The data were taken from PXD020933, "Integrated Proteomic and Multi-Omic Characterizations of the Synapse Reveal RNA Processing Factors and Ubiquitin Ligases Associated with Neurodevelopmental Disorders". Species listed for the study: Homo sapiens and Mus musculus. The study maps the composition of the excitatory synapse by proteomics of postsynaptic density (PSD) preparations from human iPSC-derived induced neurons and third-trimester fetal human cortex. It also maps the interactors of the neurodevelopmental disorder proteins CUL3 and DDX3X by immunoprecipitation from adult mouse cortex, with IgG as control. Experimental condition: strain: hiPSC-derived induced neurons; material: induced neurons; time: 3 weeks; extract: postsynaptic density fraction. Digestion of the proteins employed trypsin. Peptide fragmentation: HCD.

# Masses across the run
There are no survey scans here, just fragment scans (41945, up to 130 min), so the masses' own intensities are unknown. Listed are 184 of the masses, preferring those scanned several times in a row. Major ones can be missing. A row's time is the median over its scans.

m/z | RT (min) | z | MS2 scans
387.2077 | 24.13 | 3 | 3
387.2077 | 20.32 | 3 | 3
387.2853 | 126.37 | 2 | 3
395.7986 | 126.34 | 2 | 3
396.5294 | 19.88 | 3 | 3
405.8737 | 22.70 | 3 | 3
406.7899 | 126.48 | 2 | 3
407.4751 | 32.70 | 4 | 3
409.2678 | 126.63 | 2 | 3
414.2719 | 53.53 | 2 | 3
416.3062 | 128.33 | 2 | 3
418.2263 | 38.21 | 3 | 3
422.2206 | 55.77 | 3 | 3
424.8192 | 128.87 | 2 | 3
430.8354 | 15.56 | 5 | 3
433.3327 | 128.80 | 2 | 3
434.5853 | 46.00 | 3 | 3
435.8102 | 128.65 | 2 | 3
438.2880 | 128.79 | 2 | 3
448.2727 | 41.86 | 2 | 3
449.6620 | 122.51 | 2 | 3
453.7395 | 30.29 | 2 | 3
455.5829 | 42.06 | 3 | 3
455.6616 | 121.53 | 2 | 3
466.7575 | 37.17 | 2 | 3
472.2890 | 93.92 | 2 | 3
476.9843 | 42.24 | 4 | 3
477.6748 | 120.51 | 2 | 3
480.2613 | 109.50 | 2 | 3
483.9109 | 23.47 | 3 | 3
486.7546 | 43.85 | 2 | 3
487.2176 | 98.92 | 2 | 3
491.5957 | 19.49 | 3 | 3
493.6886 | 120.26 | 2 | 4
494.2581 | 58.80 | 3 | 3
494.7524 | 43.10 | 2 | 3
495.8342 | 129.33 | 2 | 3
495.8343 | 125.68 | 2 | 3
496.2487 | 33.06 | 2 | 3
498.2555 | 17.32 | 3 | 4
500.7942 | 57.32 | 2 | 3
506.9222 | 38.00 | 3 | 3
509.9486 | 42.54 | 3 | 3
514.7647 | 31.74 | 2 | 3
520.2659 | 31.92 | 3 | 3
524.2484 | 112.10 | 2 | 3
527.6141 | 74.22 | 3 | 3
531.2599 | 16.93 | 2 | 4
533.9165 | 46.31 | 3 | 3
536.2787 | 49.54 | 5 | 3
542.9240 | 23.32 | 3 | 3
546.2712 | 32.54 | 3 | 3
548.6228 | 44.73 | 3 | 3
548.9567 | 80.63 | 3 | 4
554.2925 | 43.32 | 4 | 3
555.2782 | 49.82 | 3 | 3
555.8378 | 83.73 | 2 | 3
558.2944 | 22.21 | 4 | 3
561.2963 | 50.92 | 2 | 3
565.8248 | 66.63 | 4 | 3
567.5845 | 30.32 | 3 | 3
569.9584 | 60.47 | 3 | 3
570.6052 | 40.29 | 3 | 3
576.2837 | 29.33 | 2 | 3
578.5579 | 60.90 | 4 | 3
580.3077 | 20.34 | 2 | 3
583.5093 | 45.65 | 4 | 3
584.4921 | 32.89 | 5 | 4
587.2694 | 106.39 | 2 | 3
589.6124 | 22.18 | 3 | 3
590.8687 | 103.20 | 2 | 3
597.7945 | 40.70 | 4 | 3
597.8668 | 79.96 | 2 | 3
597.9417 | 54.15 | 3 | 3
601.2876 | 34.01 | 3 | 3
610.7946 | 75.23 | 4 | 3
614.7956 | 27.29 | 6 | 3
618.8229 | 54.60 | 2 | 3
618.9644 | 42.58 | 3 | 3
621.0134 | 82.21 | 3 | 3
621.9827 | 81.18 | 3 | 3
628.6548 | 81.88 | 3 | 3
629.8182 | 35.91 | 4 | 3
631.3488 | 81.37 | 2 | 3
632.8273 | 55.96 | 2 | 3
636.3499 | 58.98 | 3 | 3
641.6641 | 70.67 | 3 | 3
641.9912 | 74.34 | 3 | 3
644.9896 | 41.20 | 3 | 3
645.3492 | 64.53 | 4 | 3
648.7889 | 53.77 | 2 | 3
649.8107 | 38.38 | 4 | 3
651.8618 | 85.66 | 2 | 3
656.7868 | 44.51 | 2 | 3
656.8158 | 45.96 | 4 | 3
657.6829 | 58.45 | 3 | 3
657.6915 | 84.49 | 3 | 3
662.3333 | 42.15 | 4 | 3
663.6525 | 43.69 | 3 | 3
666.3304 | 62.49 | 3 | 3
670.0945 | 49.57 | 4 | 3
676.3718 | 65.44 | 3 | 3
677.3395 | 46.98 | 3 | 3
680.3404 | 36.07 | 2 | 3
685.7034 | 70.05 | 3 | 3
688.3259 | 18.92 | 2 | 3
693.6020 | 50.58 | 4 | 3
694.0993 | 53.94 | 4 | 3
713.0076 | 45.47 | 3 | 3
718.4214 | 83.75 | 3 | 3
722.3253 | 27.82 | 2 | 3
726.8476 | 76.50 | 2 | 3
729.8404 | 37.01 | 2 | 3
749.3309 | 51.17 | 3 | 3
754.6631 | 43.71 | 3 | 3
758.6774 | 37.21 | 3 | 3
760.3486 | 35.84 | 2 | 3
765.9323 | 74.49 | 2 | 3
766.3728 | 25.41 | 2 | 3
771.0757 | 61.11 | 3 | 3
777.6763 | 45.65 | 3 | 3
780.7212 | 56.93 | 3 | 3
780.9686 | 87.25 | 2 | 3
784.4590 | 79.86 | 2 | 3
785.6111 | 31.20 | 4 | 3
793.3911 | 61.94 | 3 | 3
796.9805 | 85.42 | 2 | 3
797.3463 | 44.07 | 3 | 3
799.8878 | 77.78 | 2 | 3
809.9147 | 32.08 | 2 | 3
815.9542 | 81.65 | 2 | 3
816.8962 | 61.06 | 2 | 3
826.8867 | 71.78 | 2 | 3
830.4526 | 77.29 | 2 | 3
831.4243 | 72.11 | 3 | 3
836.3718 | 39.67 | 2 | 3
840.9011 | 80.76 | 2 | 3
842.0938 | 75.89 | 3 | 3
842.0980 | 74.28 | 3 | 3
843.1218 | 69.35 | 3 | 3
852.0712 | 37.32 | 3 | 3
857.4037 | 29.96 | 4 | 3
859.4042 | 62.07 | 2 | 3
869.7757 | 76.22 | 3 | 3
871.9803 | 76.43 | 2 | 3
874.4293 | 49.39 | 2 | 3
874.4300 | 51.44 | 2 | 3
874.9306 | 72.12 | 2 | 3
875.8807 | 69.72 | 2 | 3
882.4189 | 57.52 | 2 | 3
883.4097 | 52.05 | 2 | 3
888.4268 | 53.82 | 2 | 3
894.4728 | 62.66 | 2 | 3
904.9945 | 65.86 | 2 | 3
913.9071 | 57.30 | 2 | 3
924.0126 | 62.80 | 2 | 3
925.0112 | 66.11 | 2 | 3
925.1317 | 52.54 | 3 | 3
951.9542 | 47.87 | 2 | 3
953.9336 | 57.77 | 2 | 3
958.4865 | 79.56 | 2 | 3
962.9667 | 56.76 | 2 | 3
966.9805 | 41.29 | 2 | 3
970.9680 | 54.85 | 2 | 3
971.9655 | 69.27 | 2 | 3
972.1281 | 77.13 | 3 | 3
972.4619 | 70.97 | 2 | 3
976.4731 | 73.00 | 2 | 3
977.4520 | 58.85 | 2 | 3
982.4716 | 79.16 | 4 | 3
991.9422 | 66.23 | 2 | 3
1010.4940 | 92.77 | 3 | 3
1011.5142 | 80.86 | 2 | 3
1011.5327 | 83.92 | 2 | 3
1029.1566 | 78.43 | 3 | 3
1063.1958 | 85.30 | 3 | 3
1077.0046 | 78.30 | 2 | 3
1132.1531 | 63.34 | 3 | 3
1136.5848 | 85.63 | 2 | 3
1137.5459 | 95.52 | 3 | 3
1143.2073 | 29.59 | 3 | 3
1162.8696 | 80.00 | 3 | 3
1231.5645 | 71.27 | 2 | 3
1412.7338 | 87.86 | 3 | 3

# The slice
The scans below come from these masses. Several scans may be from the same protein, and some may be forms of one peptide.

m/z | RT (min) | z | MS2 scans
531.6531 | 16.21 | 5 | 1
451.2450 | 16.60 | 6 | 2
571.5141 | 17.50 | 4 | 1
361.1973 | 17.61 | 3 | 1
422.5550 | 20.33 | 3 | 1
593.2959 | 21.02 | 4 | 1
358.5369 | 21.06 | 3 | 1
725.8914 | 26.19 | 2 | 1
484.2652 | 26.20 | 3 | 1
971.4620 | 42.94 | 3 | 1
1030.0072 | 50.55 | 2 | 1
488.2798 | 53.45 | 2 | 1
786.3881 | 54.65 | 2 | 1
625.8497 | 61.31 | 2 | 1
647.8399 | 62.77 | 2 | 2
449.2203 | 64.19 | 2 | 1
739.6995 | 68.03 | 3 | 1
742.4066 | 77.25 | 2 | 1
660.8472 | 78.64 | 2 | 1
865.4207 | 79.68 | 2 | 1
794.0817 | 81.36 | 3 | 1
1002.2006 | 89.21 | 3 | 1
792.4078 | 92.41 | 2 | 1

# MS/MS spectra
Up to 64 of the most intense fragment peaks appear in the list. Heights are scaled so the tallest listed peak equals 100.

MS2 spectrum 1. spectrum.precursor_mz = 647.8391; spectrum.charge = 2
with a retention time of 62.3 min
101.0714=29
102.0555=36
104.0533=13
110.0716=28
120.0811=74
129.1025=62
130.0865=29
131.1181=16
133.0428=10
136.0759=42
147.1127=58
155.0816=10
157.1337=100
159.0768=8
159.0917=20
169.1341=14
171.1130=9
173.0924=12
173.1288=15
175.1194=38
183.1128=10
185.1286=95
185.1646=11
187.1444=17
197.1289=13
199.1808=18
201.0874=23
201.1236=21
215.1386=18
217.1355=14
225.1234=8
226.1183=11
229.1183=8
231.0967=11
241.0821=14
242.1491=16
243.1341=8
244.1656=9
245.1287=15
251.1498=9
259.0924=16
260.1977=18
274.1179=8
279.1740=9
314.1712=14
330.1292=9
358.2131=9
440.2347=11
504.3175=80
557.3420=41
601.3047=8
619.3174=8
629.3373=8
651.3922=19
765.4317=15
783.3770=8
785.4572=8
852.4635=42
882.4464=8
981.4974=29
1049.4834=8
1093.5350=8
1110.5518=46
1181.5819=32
Possible identities: {"IAEESNFPFIK": 0.99}
Protein: Vesicle-fusing ATPase (NSF, P46459)
Ions assigned:
* 102.0555 = imm(E)
* 120.0811 = imm(F)
* 129.1025 = y1-H2O
* 130.0865 = y1-NH3
* 147.1127 = y1
* 157.1337 = a2
* 173.0924 = AE-CO internal
* 185.1286 = b2
* 201.0874 = AE internal
* 217.1355 = FP-CO internal
* 231.0967 = EE-CO internal
* 241.0821 = EE-H2O internal
* 245.1287 = FP internal
* 259.0924 = EE internal
* 260.1977 = y2
* 314.1712 = b3
* 330.1292 = AEE internal
* 358.2131 = PFI internal
* 504.3175 = y4
* 651.3922 = y5
* 765.4317 = y6
* 852.4635 = y7
* 981.4974 = y8
* 1093.5350 = y9-NH3
* 1110.5518 = y9
* 1181.5819 = y10

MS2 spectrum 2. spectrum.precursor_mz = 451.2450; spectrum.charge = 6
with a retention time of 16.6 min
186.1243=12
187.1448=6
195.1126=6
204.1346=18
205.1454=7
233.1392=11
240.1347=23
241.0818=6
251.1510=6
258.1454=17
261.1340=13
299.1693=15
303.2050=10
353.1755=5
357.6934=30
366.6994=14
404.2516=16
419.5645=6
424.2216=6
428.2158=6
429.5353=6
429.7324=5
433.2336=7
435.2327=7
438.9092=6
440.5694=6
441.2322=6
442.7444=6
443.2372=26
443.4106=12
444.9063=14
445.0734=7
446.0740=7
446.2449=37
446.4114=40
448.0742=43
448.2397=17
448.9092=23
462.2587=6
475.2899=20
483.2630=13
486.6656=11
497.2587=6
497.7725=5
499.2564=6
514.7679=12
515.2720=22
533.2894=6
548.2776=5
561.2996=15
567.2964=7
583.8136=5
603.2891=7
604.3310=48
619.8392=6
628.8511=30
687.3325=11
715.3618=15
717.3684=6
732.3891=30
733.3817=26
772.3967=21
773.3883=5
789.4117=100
Possible identities: unknown
Some peaks fit a peptide that may have been co-isolated: LGQEATVGK/2 at m/z 451.75, with y2 204.1346, b3 299.1693, y3 303.2050, y4 404.2516, b4 428.2158, y5 475.2899, y6 604.3310, y7 732.3891, y8 789.4117

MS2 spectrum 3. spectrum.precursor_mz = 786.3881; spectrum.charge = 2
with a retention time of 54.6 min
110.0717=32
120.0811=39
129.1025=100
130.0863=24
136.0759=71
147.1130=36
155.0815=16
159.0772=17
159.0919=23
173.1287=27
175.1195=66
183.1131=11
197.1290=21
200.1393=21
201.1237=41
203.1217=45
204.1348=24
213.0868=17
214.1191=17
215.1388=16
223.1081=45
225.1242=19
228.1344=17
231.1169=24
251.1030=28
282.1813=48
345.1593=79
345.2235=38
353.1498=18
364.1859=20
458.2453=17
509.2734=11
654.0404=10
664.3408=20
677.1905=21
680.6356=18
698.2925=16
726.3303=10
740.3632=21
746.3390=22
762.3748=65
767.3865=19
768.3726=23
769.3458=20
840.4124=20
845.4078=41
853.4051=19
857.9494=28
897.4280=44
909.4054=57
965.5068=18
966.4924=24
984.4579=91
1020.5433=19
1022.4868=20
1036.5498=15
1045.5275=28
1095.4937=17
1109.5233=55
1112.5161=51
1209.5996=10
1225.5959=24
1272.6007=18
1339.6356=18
Possible identities: {"ISVYSIM[Oxidation]GGSTDGLR": 0.90}
Protein: Protein transport protein Sec31A (SEC31A, O94979)
Ions assigned:
* 136.0759 = imm(Y)
* 173.1287 = a2
* 175.1195 = y1
* 183.1131 = b2-H2O
* 201.1237 = b2
* 282.1813 = b3-H2O
* 345.2235 = y3
* 364.1859 = YSI internal
* 762.3748 = y8
* 845.4078 = y9-CH4SO
* 909.4054 = y9
* 1022.4868 = y10
* 1045.5275 = y11-CH4SO
* 1109.5233 = y11
* 1112.5161 = b11
* 1272.6007 = y12

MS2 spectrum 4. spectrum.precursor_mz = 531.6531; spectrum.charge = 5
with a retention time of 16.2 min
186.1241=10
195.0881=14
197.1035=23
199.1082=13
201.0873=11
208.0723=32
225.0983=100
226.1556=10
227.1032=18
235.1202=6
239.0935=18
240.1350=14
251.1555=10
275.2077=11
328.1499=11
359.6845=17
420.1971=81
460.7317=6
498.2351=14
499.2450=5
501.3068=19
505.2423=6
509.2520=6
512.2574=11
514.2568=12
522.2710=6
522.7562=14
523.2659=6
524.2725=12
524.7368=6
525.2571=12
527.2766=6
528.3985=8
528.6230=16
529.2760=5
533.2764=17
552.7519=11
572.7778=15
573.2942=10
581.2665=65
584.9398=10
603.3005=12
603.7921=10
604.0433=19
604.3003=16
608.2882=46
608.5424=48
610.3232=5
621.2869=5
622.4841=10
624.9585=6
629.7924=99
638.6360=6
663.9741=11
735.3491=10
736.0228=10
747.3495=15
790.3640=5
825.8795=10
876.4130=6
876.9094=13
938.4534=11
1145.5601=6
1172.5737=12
Possible identities: {"SHPETLTHTASPHPGGAEEGDRSGAR": 0.90}
Protein: Ankyrin repeat and SAM domain-containing protein 1A (ANKS1A, Q92625)
Ions assigned:
* 197.1035 = a2
* 199.1082 = PE-CO internal
* 201.0873 = AE internal
* 225.0983 = b2
* 227.1032 = PE internal
* 235.1202 = HP internal
* 328.1499 = PET internal
* 359.6845 = y7++
* 420.1971 = y13+++
* 498.2351 = y15+++
* 529.2760 = y5-NH3
* 552.7519 = y11++
* 572.7778 = b11-H2O++
* 581.2665 = y12++
* 629.7924 = y13++
* 663.9741 = y20+++
* 735.3491 = y22+++
* 747.3495 = b14++
* 790.3640 = y16++
* 825.8795 = y17++
* 876.4130 = y18++
* 876.9094 = y18++ 13C

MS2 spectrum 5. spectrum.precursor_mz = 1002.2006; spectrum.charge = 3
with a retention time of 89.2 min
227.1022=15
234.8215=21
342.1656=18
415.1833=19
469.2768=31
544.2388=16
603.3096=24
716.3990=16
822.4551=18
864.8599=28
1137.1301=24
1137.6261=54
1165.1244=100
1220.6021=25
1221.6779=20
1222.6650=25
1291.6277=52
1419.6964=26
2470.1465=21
Possible identities: none found

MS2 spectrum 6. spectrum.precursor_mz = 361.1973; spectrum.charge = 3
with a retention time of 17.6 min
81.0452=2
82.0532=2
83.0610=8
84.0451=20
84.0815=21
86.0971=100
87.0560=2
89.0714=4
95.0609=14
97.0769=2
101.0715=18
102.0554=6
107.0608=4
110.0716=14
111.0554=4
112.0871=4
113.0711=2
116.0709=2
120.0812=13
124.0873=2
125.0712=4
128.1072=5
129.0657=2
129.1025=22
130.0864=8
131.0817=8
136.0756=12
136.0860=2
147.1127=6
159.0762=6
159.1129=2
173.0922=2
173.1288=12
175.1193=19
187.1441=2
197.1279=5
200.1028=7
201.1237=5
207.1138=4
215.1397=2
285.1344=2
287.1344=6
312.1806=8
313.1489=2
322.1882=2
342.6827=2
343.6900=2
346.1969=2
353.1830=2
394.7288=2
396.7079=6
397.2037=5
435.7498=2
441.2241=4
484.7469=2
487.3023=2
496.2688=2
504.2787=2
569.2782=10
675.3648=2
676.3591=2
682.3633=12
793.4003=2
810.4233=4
Possible identities: {"LSAQIQEHR": 0.99}
Protein: Tripartite motif-containing protein 46 (TRIM46, Q7Z4K8)
Ions assigned:
* 84.0451 = imm(E-H2O)
* 86.0971 = imm(L/I)
* 101.0715 = imm(Q)
* 102.0554 = imm(E)
* 110.0716 = imm(H)
* 112.0871 = imm(R-NH3)
* 131.0817 = SA-CO internal
* 159.0762 = SA internal
* 173.1288 = a2
* 175.1193 = y1
* 200.1028 = AQ internal
* 201.1237 = b2
* 287.1344 = SAQ internal
* 312.1806 = y2
* 396.7079 = y6-H2O++
* 397.2037 = y6-NH3++
* 441.2241 = y3
* 484.7469 = y8++
* 569.2782 = y4
* 682.3633 = y5
* 793.4003 = y6-NH3
* 810.4233 = y6

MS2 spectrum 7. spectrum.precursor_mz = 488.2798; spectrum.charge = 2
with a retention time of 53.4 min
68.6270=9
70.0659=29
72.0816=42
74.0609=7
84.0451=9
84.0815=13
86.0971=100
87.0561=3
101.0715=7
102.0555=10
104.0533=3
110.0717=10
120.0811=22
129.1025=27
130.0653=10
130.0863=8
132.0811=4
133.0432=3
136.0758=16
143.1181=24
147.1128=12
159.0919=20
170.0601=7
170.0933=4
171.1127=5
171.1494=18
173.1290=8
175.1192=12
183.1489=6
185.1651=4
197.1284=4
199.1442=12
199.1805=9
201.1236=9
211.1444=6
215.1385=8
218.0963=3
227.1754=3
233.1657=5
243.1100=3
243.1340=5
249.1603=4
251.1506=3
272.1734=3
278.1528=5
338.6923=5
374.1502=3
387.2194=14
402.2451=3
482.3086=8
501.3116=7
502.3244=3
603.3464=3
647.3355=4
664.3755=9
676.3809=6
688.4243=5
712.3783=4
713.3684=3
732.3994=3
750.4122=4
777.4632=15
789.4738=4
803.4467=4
Possible identities: {"WTSLELVK": 0.55}
Protein: E3 ubiquitin-protein ligase MYCBP2 (MYCBP2, O75592), if the peptide is right
Ions assigned:
* 72.0816 = imm(V)
* 74.0609 = imm(T)
* 84.0451 = imm(E-H2O)
* 84.0815 = imm(K-NH3)
* 86.0971 = imm(L/I)
* 102.0555 = imm(E)
* 129.1025 = y1-H2O
* 130.0863 = y1-NH3
* 147.1128 = y1
* 159.0919 = imm(W)
* 688.4243 = y6
* 712.3783 = b6-H2O
* 789.4738 = y7

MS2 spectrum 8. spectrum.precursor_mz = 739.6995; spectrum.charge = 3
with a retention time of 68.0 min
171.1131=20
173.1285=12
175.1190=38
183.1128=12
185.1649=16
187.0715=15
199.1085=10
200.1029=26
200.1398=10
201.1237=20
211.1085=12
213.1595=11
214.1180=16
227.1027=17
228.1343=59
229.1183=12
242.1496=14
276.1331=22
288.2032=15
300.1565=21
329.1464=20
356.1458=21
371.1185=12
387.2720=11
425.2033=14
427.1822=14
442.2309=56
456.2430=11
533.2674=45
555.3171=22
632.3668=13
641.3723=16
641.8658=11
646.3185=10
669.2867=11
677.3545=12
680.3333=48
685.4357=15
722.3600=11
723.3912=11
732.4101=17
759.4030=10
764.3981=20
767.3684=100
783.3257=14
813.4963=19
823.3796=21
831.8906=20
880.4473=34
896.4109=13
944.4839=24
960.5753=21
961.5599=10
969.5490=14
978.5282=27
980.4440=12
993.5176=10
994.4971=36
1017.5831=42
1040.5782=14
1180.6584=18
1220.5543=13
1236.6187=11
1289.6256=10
Possible identities: {"INVDIPEEANQNLSFGATER": 0.99}
Protein: Leucine-rich repeat-containing protein 40 (LRRC40, Q9H9A6)
Ions assigned:
* 173.1285 = LS-CO internal
* 175.1190 = y1
* 183.1128 = LS-H2O internal
* 199.1085 = PE-CO internal
* 200.1398 = a2
* 201.1237 = LS internal
* 211.1085 = b2-NH3
* 214.1180 = NV internal
* 227.1027 = PE internal
* 228.1343 = b2
* 229.1183 = DI internal
* 276.1331 = FGA internal
* 329.1464 = NVD internal
* 356.1458 = PEE internal
* 425.2033 = b4-NH3
* 427.1822 = PEEA internal
* 442.2309 = b4
* 533.2674 = y5
* 555.3171 = b5
* 669.2867 = PEEANQ internal
* 680.3333 = y6
* 767.3684 = y7
* 823.3796 = y15-NH3++
* 831.8906 = y15++
* 880.4473 = y8
* 994.4971 = y9
* 1289.6256 = y12-H2O
Likely co-fragmented peptide: LGEYGFQNAILVR/2 at m/z 740.40, with b2 171.1131, b3 300.1565, y3 387.2720, y6 685.4357, y7 813.4963, b9 980.4440, y9 1017.5831

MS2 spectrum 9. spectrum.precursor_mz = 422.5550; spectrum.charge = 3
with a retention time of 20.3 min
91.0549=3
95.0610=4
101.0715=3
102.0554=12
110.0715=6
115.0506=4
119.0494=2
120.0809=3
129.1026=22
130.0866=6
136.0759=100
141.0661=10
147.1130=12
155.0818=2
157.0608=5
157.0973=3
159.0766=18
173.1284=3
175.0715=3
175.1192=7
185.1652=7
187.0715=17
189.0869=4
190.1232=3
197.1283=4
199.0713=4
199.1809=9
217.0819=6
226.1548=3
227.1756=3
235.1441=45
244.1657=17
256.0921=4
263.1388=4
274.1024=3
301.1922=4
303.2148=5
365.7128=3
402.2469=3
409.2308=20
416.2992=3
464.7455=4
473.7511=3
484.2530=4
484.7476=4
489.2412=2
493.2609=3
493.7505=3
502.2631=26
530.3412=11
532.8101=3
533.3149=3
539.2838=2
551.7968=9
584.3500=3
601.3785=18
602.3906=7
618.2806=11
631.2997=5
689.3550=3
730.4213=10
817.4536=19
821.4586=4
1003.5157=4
Possible identities: {"YVGESEANIRK": 0.99}
Protein: Vesicle-fusing ATPase (NSF, P46459)
Ions assigned:
* 102.0554 = imm(E)
* 129.1026 = y1-H2O
* 130.0866 = y1-NH3
* 136.0759 = imm(Y)
* 147.1130 = y1
* 157.0973 = VG internal
* 159.0766 = GE-CO internal
* 187.0715 = GE internal
* 189.0869 = ES-CO internal
* 199.0713 = ES-H2O internal
* 217.0819 = ES internal
* 235.1441 = a2
* 256.0921 = GES-H2O internal
* 263.1388 = b2
* 274.1024 = GES internal
* 301.1922 = y5++
* 303.2148 = y2
* 365.7128 = y6++
* 409.2308 = y7++
* 416.2992 = y3
* 464.7455 = y8-H2O++
* 473.7511 = y8++
* 493.2609 = y9-H2O++
* 493.7505 = y9-NH3++
* 502.2631 = y9++
* 530.3412 = y4
* 551.7968 = y10++
* 584.3500 = y5-NH3
* 601.3785 = y5
* 730.4213 = y6
* 817.4536 = y7
* 1003.5157 = y9

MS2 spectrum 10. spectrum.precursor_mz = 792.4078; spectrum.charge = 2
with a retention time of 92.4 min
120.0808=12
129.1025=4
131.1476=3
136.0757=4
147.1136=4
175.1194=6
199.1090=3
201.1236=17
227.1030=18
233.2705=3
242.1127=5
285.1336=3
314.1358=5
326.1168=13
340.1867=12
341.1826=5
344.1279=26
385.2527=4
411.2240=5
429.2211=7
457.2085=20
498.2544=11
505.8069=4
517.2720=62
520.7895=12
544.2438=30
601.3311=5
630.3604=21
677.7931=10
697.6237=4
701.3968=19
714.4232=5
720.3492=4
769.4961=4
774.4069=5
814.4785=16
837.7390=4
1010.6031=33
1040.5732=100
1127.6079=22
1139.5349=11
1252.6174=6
Possible identities: {"C[Pyro-carbamidomethyl]SILSPELALPTGSR": 0.70}
Protein: E3 ubiquitin-protein ligase MYCBP2 (MYCBP2, O75592), if the peptide is right
Ions assigned:
* 175.1194 = y1
* 199.1090 = PT internal
* 201.1236 = SI internal
* 227.1030 = PE internal
* 314.1358 = SPE internal
* 326.1168 = b3-H2O
* 340.1867 = PEL internal
* 344.1279 = b3
* 411.2240 = PELA internal
* 457.2085 = b4
* 517.2720 = y5
* 520.7895 = y10++
* 544.2438 = b5
* 630.3604 = y6
* 701.3968 = y7
* 814.4785 = y8
* 1040.5732 = y10
* 1127.6079 = y11

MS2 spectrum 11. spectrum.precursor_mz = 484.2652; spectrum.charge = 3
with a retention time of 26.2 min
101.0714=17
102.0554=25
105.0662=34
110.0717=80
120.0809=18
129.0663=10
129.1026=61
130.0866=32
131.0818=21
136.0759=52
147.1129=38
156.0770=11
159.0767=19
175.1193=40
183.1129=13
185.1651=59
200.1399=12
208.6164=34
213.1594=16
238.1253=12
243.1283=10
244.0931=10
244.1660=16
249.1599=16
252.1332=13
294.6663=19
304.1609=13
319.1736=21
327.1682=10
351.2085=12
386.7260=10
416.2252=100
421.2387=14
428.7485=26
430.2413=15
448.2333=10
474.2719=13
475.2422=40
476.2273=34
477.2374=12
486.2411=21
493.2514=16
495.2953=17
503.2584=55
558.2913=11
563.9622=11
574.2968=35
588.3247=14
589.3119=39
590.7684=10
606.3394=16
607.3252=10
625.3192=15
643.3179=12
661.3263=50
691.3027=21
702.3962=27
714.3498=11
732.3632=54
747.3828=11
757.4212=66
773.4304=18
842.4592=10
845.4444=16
Possible identities: {"QVQHILASASPSGR": 0.99}
Protein: Protein transport protein Sec31A (SEC31A, O94979)
Ions assigned:
* 101.0714 = a1
* 110.0717 = imm(H)
* 131.0818 = AS-CO internal
* 159.0767 = AS internal
* 175.1193 = y1
* 200.1399 = a2
* 208.6164 = y4++
* 238.1253 = b4-H2O++
* 243.1283 = y5-H2O++
* 252.1332 = y5++
* 294.6663 = b5-H2O++
* 319.1736 = y3
* 351.2085 = b6-H2O++
* 386.7260 = b7-H2O++
* 416.2252 = y4
* 430.2413 = b8-H2O++
* 475.2422 = b4-H2O
* 476.2273 = b4-NH3
* 493.2514 = b4
* 503.2584 = y5
* 558.2913 = b11-NH3++
* 574.2968 = y6
* 588.3247 = b5-H2O
* 589.3119 = b5-NH3
* 606.3394 = b5
* 643.3179 = y7-H2O
* 661.3263 = y7
* 702.3962 = b6-NH3
* 714.3498 = y8-H2O
* 732.3632 = y8
* 773.4304 = b7-NH3
* 845.4444 = y9

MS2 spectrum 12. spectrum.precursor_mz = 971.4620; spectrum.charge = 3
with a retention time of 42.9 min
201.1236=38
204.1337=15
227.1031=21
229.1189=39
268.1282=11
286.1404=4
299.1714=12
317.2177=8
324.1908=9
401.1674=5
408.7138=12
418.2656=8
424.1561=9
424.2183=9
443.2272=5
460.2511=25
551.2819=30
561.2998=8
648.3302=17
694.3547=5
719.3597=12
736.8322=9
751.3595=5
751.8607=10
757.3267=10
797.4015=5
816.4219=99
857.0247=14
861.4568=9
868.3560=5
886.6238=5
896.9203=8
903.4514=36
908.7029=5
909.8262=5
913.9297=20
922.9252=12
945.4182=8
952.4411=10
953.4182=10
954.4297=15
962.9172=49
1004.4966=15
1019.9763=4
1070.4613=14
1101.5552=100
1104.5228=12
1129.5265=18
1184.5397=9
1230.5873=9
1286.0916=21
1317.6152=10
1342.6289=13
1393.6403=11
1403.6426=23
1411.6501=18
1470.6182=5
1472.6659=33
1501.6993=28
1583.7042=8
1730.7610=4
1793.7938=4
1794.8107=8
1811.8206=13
Possible identities: {"EVLGQQGYIGHGGDPSSEPTSPASTPSTR": 0.99}
Protein: Tripartite motif-containing protein 46 (TRIM46, Q7Z4K8)
Ions assigned:
* 201.1236 = a2
* 227.1031 = EP internal
* 229.1189 = b2
* 268.1282 = PTS-H2O internal
* 286.1404 = PTS internal
* 299.1714 = LGQ internal
* 324.1908 = b3-H2O
* 401.1674 = PSSE internal
* 408.7138 = y8++
* 443.2272 = y4-NH3
* 460.2511 = y4
* 551.2819 = y11++
* 561.2998 = y5
* 648.3302 = y6
* 694.3547 = b7-H2O
* 719.3597 = y7
* 751.3595 = y15++
* 816.4219 = y8
* 903.4514 = y9
* 954.4297 = y20-NH3++
* 962.9172 = y20++
* 1004.4966 = y10
* 1101.5552 = y11
* 1129.5265 = y23++
* 1184.5397 = y24-H2O++
* 1230.5873 = y12
* 1286.0916 = y26++
* 1317.6152 = y13
* 1342.6289 = y27++
* 1393.6403 = b14-H2O
* 1411.6501 = b14
* 1501.6993 = y15
* 1730.7610 = y18
* 1793.7938 = b18-H2O
* 1794.8107 = b18-NH3
* 1811.8206 = b18

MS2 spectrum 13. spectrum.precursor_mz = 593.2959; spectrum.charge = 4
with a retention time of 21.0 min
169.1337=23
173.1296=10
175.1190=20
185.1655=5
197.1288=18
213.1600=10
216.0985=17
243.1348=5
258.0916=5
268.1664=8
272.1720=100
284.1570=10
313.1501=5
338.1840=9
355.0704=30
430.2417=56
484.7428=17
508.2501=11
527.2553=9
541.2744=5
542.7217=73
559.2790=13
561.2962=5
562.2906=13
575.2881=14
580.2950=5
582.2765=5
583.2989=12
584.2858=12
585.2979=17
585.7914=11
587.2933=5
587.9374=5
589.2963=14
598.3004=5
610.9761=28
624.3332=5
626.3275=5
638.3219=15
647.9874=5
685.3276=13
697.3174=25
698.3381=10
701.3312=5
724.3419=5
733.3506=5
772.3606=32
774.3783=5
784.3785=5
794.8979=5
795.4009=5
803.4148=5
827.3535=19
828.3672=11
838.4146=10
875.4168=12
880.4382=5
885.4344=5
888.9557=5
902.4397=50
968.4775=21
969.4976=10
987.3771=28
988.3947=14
Possible identities: {"RIYTAALNDRDQGGGSAGHPASR": 0.90}
Protein: E3 ubiquitin-protein ligase MYCBP2 (MYCBP2, O75592)
Ions assigned:
* 175.1190 = y1
* 284.1570 = y5++
* 430.2417 = y4
* 559.2790 = b16+++
* 624.3332 = y6
* 794.8979 = b15++
* 795.4009 = b15++ 13C
* 838.4146 = b16++
* 902.4397 = b18++
Likely co-fragmented peptide: TNPVSSGPGDPR/2 at m/z 592.29, with b2 216.0985, y2 272.1720, b3 313.1501, y5 541.2744, y6 598.3004, y7 685.3276, y8 772.3606, y10 968.4775

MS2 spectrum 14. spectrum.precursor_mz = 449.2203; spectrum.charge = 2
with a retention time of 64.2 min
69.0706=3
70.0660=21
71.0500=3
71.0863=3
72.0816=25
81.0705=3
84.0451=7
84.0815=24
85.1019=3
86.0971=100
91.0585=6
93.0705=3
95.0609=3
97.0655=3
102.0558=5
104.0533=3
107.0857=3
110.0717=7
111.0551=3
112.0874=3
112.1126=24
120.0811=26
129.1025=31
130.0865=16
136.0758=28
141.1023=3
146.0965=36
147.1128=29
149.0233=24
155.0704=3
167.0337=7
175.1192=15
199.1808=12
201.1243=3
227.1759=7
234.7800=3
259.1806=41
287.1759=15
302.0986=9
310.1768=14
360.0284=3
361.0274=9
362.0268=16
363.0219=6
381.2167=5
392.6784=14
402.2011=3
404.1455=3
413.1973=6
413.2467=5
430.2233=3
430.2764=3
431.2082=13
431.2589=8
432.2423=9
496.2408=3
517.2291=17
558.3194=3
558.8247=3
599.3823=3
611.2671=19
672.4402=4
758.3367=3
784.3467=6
Possible identities: {"[Delta:H(2)C(2)]-IFDDAYK": 0.85}
Protein: Vesicle-fusing ATPase (NSF, P46459)
Ions assigned:
* 84.0815 = imm(K-NH3)
* 86.0971 = imm(L/I)
* 112.1126 = a1
* 120.0811 = imm(F)
* 129.1025 = y1-H2O
* 130.0865 = y1-NH3
* 136.0758 = imm(Y)
* 147.1128 = y1
* 259.1806 = a2
* 287.1759 = b2
* 302.0986 = DDA internal
* 310.1768 = y2
* 381.2167 = y3
* 402.2011 = b3
* 496.2408 = y4
* 517.2291 = b4
* 611.2671 = y5
* 758.3367 = y6

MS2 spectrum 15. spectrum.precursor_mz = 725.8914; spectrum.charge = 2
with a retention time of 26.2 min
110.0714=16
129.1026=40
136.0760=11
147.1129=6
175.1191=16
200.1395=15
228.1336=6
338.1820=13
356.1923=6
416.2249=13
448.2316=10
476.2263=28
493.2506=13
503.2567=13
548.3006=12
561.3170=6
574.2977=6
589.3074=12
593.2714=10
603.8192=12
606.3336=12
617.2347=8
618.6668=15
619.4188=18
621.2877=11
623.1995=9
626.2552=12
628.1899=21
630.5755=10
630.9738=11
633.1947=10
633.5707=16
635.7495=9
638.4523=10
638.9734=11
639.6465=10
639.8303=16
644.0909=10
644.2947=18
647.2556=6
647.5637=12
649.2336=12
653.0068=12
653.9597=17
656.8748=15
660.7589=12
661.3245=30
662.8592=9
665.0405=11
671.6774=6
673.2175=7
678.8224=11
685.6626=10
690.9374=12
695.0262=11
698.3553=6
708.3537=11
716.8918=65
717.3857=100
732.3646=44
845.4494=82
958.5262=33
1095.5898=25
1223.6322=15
The same neutral mass as scan 11, in a different charge state and at about the same time. The peaks in common include that scan's b5, y1, y4, y5, y6, y7, y8 and y9.
Possible identities: {"QVQHILASASPSGR": 0.99}
Protein: Protein transport protein Sec31A (SEC31A, O94979)
Ions assigned:
* 110.0714 = imm(H)
* 175.1191 = y1
* 200.1395 = a2
* 228.1336 = b2
* 338.1820 = b3-H2O
* 356.1923 = b3
* 416.2249 = y4
* 476.2263 = b4-NH3
* 493.2506 = b4
* 503.2567 = y5
* 548.3006 = y11++
* 574.2977 = y6
* 589.3074 = b5-NH3
* 603.8192 = y12-NH3++
* 606.3336 = b5
* 644.2947 = y7-NH3
* 661.3245 = y7
* 716.8918 = prec-H2O++
* 717.3857 = prec-NH3++
* 732.3646 = y8
* 845.4494 = y9
* 958.5262 = y10
* 1095.5898 = y11
* 1223.6322 = y12

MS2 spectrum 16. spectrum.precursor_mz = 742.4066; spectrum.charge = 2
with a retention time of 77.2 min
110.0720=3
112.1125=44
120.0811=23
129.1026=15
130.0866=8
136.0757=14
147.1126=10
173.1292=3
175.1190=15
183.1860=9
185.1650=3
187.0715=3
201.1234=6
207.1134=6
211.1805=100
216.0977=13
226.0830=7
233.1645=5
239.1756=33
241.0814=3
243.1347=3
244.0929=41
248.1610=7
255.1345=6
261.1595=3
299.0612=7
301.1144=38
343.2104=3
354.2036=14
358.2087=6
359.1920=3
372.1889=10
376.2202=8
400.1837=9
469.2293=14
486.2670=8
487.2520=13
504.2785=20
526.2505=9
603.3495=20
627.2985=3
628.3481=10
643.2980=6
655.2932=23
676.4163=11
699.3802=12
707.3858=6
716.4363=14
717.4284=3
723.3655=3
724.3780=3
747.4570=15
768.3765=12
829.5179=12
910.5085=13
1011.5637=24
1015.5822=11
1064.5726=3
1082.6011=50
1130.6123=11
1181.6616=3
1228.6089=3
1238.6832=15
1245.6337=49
Possible identities: {"[Delta:H(2)C(2)]-VLDDGELLVQQTK": 0.90}
Protein: Vesicle-fusing ATPase (NSF, P46459)
Ions assigned:
* 129.1026 = y1-H2O
* 130.0866 = y1-NH3
* 147.1126 = y1
* 187.0715 = GE internal
* 211.1805 = a2
* 239.1756 = b2
* 243.1347 = EL internal
* 248.1610 = y2
* 354.2036 = b3
* 358.2087 = y3-H2O
* 359.1920 = y3-NH3
* 376.2202 = y3
* 469.2293 = b4
* 486.2670 = y4-H2O
* 487.2520 = y4-NH3
* 504.2785 = y4
* 526.2505 = b5
* 603.3495 = y5
* 627.2985 = a6
* 655.2932 = b6
* 716.4363 = y6
* 768.3765 = b7
* 829.5179 = y7
* 1015.5822 = y9
* 1130.6123 = y10
* 1228.6089 = y11-NH3
* 1245.6337 = y11

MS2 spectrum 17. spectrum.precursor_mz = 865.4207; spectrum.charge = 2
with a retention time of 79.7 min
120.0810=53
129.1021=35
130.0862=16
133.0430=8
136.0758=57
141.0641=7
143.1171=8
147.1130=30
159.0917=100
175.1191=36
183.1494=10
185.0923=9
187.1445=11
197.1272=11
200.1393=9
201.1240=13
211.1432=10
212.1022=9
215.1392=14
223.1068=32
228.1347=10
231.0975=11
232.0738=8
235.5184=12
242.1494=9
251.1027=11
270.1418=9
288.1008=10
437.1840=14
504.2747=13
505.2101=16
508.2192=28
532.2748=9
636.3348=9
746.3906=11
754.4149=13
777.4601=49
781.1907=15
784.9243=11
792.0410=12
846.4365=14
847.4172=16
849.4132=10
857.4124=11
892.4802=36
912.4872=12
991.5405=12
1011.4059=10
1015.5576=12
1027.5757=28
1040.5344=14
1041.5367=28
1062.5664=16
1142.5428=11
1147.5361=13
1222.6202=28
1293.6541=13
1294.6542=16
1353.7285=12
Possible identities: {"SYWAC[Carbamidomethyl]AVDPASYLVK": 0.99}
Protein: Tripartite motif-containing protein 46 (TRIM46, Q7Z4K8)
Ions assigned:
* 129.1021 = y1-H2O
* 130.0862 = y1-NH3
* 133.0430 = imm(C(cam))
* 136.0758 = imm(Y)
* 147.1130 = y1
* 159.0917 = imm(W)
* 223.1068 = a2
* 232.0738 = AC[Carbamidomethyl] internal
* 251.1027 = b2
* 437.1840 = b3
* 508.2192 = b4
* 532.2748 = PASYL internal
* 777.4601 = y7
* 892.4802 = y8
* 991.5405 = y9
* 1222.6202 = y11
* 1293.6541 = y12
* 1294.6542 = y12 13C

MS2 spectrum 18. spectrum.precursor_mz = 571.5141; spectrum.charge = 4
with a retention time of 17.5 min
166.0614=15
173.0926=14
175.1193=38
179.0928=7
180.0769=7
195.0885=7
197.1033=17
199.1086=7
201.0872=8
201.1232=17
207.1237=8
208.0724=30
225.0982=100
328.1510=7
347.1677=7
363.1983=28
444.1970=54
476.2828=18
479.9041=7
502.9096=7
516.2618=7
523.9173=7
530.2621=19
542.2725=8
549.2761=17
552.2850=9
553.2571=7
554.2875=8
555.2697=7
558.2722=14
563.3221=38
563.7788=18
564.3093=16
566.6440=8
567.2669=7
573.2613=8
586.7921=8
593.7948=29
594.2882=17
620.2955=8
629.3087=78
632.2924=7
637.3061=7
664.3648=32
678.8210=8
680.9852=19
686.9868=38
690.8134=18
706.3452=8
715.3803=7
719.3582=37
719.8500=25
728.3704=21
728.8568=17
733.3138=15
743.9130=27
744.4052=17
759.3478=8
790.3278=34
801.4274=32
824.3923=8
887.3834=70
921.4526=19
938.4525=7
Against scan 4, the neutral mass is about 371.20 Da lighter. Shared peaks include scan 4's b2. Moved by the same mass, divided by the ion's charge: scan 4's y13++ to 444.1970 (y9++ here), y18++ to 690.8134 (y14++ here).
Possible identities: {"SHPETLTHTASPHPGGAEEGDR": 0.90}
Protein: Ankyrin repeat and SAM domain-containing protein 1A (ANKS1A, Q92625)
Ions assigned:
* 175.1193 = y1
* 197.1033 = a2
* 225.0982 = b2
* 328.1510 = PET internal
* 347.1677 = y3
* 444.1970 = y9++
* 567.2669 = prec-NH3++++
* 686.9868 = y20+++
* 690.8134 = y14++
* 733.3138 = y7
* 759.3478 = y15++
* 790.3278 = y8
* 887.3834 = y9

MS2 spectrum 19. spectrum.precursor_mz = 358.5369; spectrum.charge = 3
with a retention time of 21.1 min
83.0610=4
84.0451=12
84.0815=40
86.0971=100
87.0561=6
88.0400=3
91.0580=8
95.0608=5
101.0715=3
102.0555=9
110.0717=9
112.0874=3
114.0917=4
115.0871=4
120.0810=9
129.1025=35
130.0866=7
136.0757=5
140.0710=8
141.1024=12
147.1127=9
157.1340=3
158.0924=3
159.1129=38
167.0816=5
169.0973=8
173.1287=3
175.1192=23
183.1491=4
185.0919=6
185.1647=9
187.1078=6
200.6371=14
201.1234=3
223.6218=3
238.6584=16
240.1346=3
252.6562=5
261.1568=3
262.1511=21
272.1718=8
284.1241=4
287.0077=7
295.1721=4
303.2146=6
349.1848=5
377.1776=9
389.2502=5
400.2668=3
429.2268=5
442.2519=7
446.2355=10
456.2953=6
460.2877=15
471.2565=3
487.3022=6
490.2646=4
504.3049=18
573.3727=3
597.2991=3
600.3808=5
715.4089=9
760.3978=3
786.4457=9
Possible identities: {"IKQVDLDSR": 0.99}
Protein: E3 ubiquitin-protein ligase MYCBP2 (MYCBP2, O75592)
Ions assigned:
* 84.0451 = imm(Q-NH3)
* 84.0815 = imm(K-NH3)
* 86.0971 = imm(L/I)
* 88.0400 = imm(D)
* 101.0715 = imm(Q)
* 112.0874 = imm(R-NH3)
* 158.0924 = y1-NH3
* 175.1192 = y1
* 262.1511 = y2
* 377.1776 = y3
* 471.2565 = KQVD internal
* 490.2646 = y4

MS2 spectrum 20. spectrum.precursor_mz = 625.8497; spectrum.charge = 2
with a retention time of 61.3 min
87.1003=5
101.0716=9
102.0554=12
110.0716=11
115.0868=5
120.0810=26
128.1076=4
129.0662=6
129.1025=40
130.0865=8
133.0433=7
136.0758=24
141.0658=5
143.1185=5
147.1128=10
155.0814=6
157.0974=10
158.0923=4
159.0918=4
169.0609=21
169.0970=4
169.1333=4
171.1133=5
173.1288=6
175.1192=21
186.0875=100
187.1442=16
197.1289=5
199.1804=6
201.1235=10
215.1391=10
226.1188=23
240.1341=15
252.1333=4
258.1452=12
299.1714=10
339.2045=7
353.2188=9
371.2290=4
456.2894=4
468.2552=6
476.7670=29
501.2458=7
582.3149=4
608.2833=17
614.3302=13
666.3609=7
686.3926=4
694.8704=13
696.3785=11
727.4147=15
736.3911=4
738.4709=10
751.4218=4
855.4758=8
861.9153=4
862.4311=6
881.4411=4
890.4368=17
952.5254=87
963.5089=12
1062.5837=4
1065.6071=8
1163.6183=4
Possible identities: {"GQIPQILYYR": 0.99}
Protein: E3 ubiquitin-protein ligase MYCBP2 (MYCBP2, O75592)
Ions assigned:
* 101.0716 = imm(Q)
* 136.0758 = imm(Y)
* 158.0923 = a2
* 169.0609 = b2-NH3
* 175.1192 = y1
* 186.0875 = b2
* 226.1188 = PQ internal
* 299.1714 = b3
* 339.2045 = QIP internal
* 468.2552 = y7-NH3++
* 476.7670 = y7++
* 501.2458 = y3
* 614.3302 = y4
* 727.4147 = y5
* 855.4758 = y6
* 952.5254 = y7
* 1065.6071 = y8

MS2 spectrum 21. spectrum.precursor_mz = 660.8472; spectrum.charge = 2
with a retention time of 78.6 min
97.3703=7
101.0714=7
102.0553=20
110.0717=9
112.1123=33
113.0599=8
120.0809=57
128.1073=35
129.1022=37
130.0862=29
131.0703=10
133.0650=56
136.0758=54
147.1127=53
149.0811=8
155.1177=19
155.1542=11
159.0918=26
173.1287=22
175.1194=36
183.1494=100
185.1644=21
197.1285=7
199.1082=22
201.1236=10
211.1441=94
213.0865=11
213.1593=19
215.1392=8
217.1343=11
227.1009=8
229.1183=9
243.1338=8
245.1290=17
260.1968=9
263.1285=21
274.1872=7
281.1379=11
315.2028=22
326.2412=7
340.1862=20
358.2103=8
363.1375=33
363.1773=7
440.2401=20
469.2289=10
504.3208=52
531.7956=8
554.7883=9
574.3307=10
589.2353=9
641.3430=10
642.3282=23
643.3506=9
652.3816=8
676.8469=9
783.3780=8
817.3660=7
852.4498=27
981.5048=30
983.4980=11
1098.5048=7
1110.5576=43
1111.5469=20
Against scan 1, this peptide measures about 26.02 Da heavier. Recurring here: that scan's y1, y2, y4 and y8. Moved by the same mass: that scan's b2 to 211.1441, b3 to 340.1862.
Possible identities: {"[Delta:H(2)C(2)]-IAEESNFPFIK": 0.85}
Protein: Vesicle-fusing ATPase (NSF, P46459)
Ions assigned:
* 102.0553 = imm(E)
* 112.1123 = a1
* 120.0809 = imm(F)
* 129.1022 = y1-H2O
* 130.0862 = y1-NH3
* 147.1127 = y1
* 183.1494 = a2
* 211.1441 = b2
* 217.1343 = FP-CO internal
* 245.1290 = FP internal
* 260.1968 = y2
* 340.1862 = b3
* 358.2103 = PFI internal
* 469.2289 = b4
* 504.3208 = y4
* 817.3660 = b7
* 981.5048 = y8

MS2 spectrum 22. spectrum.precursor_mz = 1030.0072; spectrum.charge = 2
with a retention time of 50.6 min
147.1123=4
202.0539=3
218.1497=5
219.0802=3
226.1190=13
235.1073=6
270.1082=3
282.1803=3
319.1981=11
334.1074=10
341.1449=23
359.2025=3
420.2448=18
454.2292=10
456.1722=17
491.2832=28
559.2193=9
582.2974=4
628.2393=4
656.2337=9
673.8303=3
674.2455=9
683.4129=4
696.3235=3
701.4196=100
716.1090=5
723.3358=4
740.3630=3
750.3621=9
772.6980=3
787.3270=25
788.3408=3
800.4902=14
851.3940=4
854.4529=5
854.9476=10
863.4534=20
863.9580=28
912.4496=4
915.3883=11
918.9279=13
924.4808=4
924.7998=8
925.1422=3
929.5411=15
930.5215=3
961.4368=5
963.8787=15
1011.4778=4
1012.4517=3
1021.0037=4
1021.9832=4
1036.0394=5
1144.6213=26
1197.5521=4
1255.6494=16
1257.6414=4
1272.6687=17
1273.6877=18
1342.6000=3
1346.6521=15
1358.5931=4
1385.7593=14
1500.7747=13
Possible identities: {"AM[Oxidation]DPQDLQNTEVPIATTAK": 0.99}
Protein: Rab3 GTPase-activating protein non-catalytic subunit (RAB3GAP2, Q9H2M9)
Ions assigned:
* 147.1123 = y1
* 218.1497 = y2
* 219.0802 = b2
* 226.1190 = PQ internal
* 270.1082 = b3-CH4SO
* 282.1803 = PIA internal
* 319.1981 = y3
* 334.1074 = b3
* 341.1449 = DPQ internal
* 420.2448 = y4
* 454.2292 = PQDL internal
* 456.1722 = DPQD internal
* 491.2832 = y5
* 559.2193 = b5
* 656.2337 = b6-H2O
* 674.2455 = b6
* 683.4129 = y7-H2O
* 701.4196 = y7
* 723.3358 = b7-CH4SO
* 787.3270 = b7
* 800.4902 = y8
* 851.3940 = b8-CH4SO
* 854.4529 = y16-H2O++
* 854.9476 = y16-NH3++
* 863.4534 = y16++
* 863.9580 = y16++ 13C
* 912.4496 = y17-NH3++
* 915.3883 = b8
* 929.5411 = y9
* 1021.0037 = prec-H2O++
* 1144.6213 = y11
* 1255.6494 = y12-NH3
* 1272.6687 = y12
* 1358.5931 = b12
* 1385.7593 = y13

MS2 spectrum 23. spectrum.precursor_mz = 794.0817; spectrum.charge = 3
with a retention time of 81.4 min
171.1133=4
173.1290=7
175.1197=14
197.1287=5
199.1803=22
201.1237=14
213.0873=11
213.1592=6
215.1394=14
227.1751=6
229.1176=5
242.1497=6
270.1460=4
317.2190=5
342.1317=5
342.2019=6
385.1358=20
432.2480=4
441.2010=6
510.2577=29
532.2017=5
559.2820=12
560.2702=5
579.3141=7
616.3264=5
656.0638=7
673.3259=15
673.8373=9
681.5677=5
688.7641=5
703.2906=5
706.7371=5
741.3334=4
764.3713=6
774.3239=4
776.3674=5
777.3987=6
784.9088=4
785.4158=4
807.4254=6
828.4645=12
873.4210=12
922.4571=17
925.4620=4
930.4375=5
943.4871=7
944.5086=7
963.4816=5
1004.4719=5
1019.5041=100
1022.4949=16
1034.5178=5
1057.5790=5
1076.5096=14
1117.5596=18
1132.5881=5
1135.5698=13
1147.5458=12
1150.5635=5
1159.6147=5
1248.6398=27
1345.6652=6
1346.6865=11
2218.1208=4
Possible identities: {"ILDYSDKQATLIPDEVFDAVK": 0.99}
Protein: Leucine-rich repeat-containing protein 40 (LRRC40, Q9H9A6)
Ions assigned:
* 171.1133 = AV internal
* 197.1287 = TL-H2O internal
* 199.1803 = a2
* 201.1237 = LD-CO internal
* 213.0873 = PD internal
* 215.1394 = TL internal
* 227.1751 = b2
* 229.1176 = LD internal
* 317.2190 = y3
* 342.1317 = PDE internal
* 342.2019 = b3
* 432.2480 = y4
* 441.2010 = PDEV internal
* 510.2577 = y9++
* 559.2820 = b10-H2O++
* 579.3141 = y5
* 703.2906 = PDEVFD internal
* 807.4254 = y7
* 828.4645 = y15-H2O++
* 922.4571 = y8
* 963.4816 = b8
* 1019.5041 = y9
* 1034.5178 = b9
* 1117.5596 = b20++
* 1132.5881 = y10
* 1135.5698 = b10
* 1248.6398 = b11

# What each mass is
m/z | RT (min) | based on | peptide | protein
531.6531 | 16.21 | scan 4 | SHPETLTHTASPHPGGAEEGDRSGAR | ANKS1A
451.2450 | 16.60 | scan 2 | no label | -
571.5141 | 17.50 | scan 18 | SHPETLTHTASPHPGGAEEGDR | ANKS1A
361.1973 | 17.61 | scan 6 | LSAQIQEHR | TRIM46
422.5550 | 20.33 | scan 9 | YVGESEANIRK | NSF
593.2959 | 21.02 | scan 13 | RIYTAALNDRDQGGGSAGHPASR | MYCBP2
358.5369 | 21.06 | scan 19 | IKQVDLDSR | MYCBP2
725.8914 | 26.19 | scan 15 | QVQHILASASPSGR | SEC31A
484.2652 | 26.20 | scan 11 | QVQHILASASPSGR | SEC31A
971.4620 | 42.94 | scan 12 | EVLGQQGYIGHGGDPSSEPTSPASTPSTR | TRIM46
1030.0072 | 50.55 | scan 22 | AM[Oxidation]DPQDLQNTEVPIATTAK | RAB3GAP2
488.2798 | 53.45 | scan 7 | WTSLELVK (uncertain) | MYCBP2, if the peptide is right
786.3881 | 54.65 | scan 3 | ISVYSIM[Oxidation]GGSTDGLR | SEC31A
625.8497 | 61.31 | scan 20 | GQIPQILYYR | MYCBP2
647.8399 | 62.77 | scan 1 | IAEESNFPFIK | NSF
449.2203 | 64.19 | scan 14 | [Delta:H(2)C(2)]-IFDDAYK | NSF
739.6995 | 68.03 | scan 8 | INVDIPEEANQNLSFGATER | LRRC40
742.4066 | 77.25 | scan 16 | [Delta:H(2)C(2)]-VLDDGELLVQQTK | NSF
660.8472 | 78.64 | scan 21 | [Delta:H(2)C(2)]-IAEESNFPFIK | NSF
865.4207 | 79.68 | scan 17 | SYWAC[Carbamidomethyl]AVDPASYLVK | TRIM46
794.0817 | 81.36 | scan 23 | ILDYSDKQATLIPDEVFDAVK | LRRC40
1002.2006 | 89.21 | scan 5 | no label | -
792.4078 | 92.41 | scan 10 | C[Pyro-carbamidomethyl]SILSPELALPTGSR (uncertain) | MYCBP2, if the peptide is right

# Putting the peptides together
- Scans 1, 9, 14, 16 and 21: 4 peptides of Vesicle-fusing ATPase (NSF, P46459). These scans cover residues 294-304, 517-529, 556-566 and 588-594 of its 744 residues.
- Scans 3, 11 and 15: 2 peptides of Protein transport protein Sec31A (SEC31A, O94979). These scans cover residues 179-192 and 328-342 of its 1220 residues.
- Scans 4 and 18: 2 peptides of Ankyrin repeat and SAM domain-containing protein 1A (ANKS1A, Q92625). These scans cover residues 579-604 of its 1134 residues.
- Scans 6, 12 and 17: 3 peptides of Tripartite motif-containing protein 46 (TRIM46, Q7Z4K8). These scans cover residues 59-87, 346-354 and 592-606 of its 759 residues.
- Scans 8 and 23: 2 peptides of Leucine-rich repeat-containing protein 40 (LRRC40, Q9H9A6). These scans cover residues 58-77 and 403-423 of its 602 residues.
- Scans 13, 19 and 20: 3 peptides of E3 ubiquitin-protein ligase MYCBP2 (MYCBP2, O75592). These scans cover residues 79-101, 1875-1884 and 3826-3834 of its 4678 residues. Scans 7 and 10 may belong here too.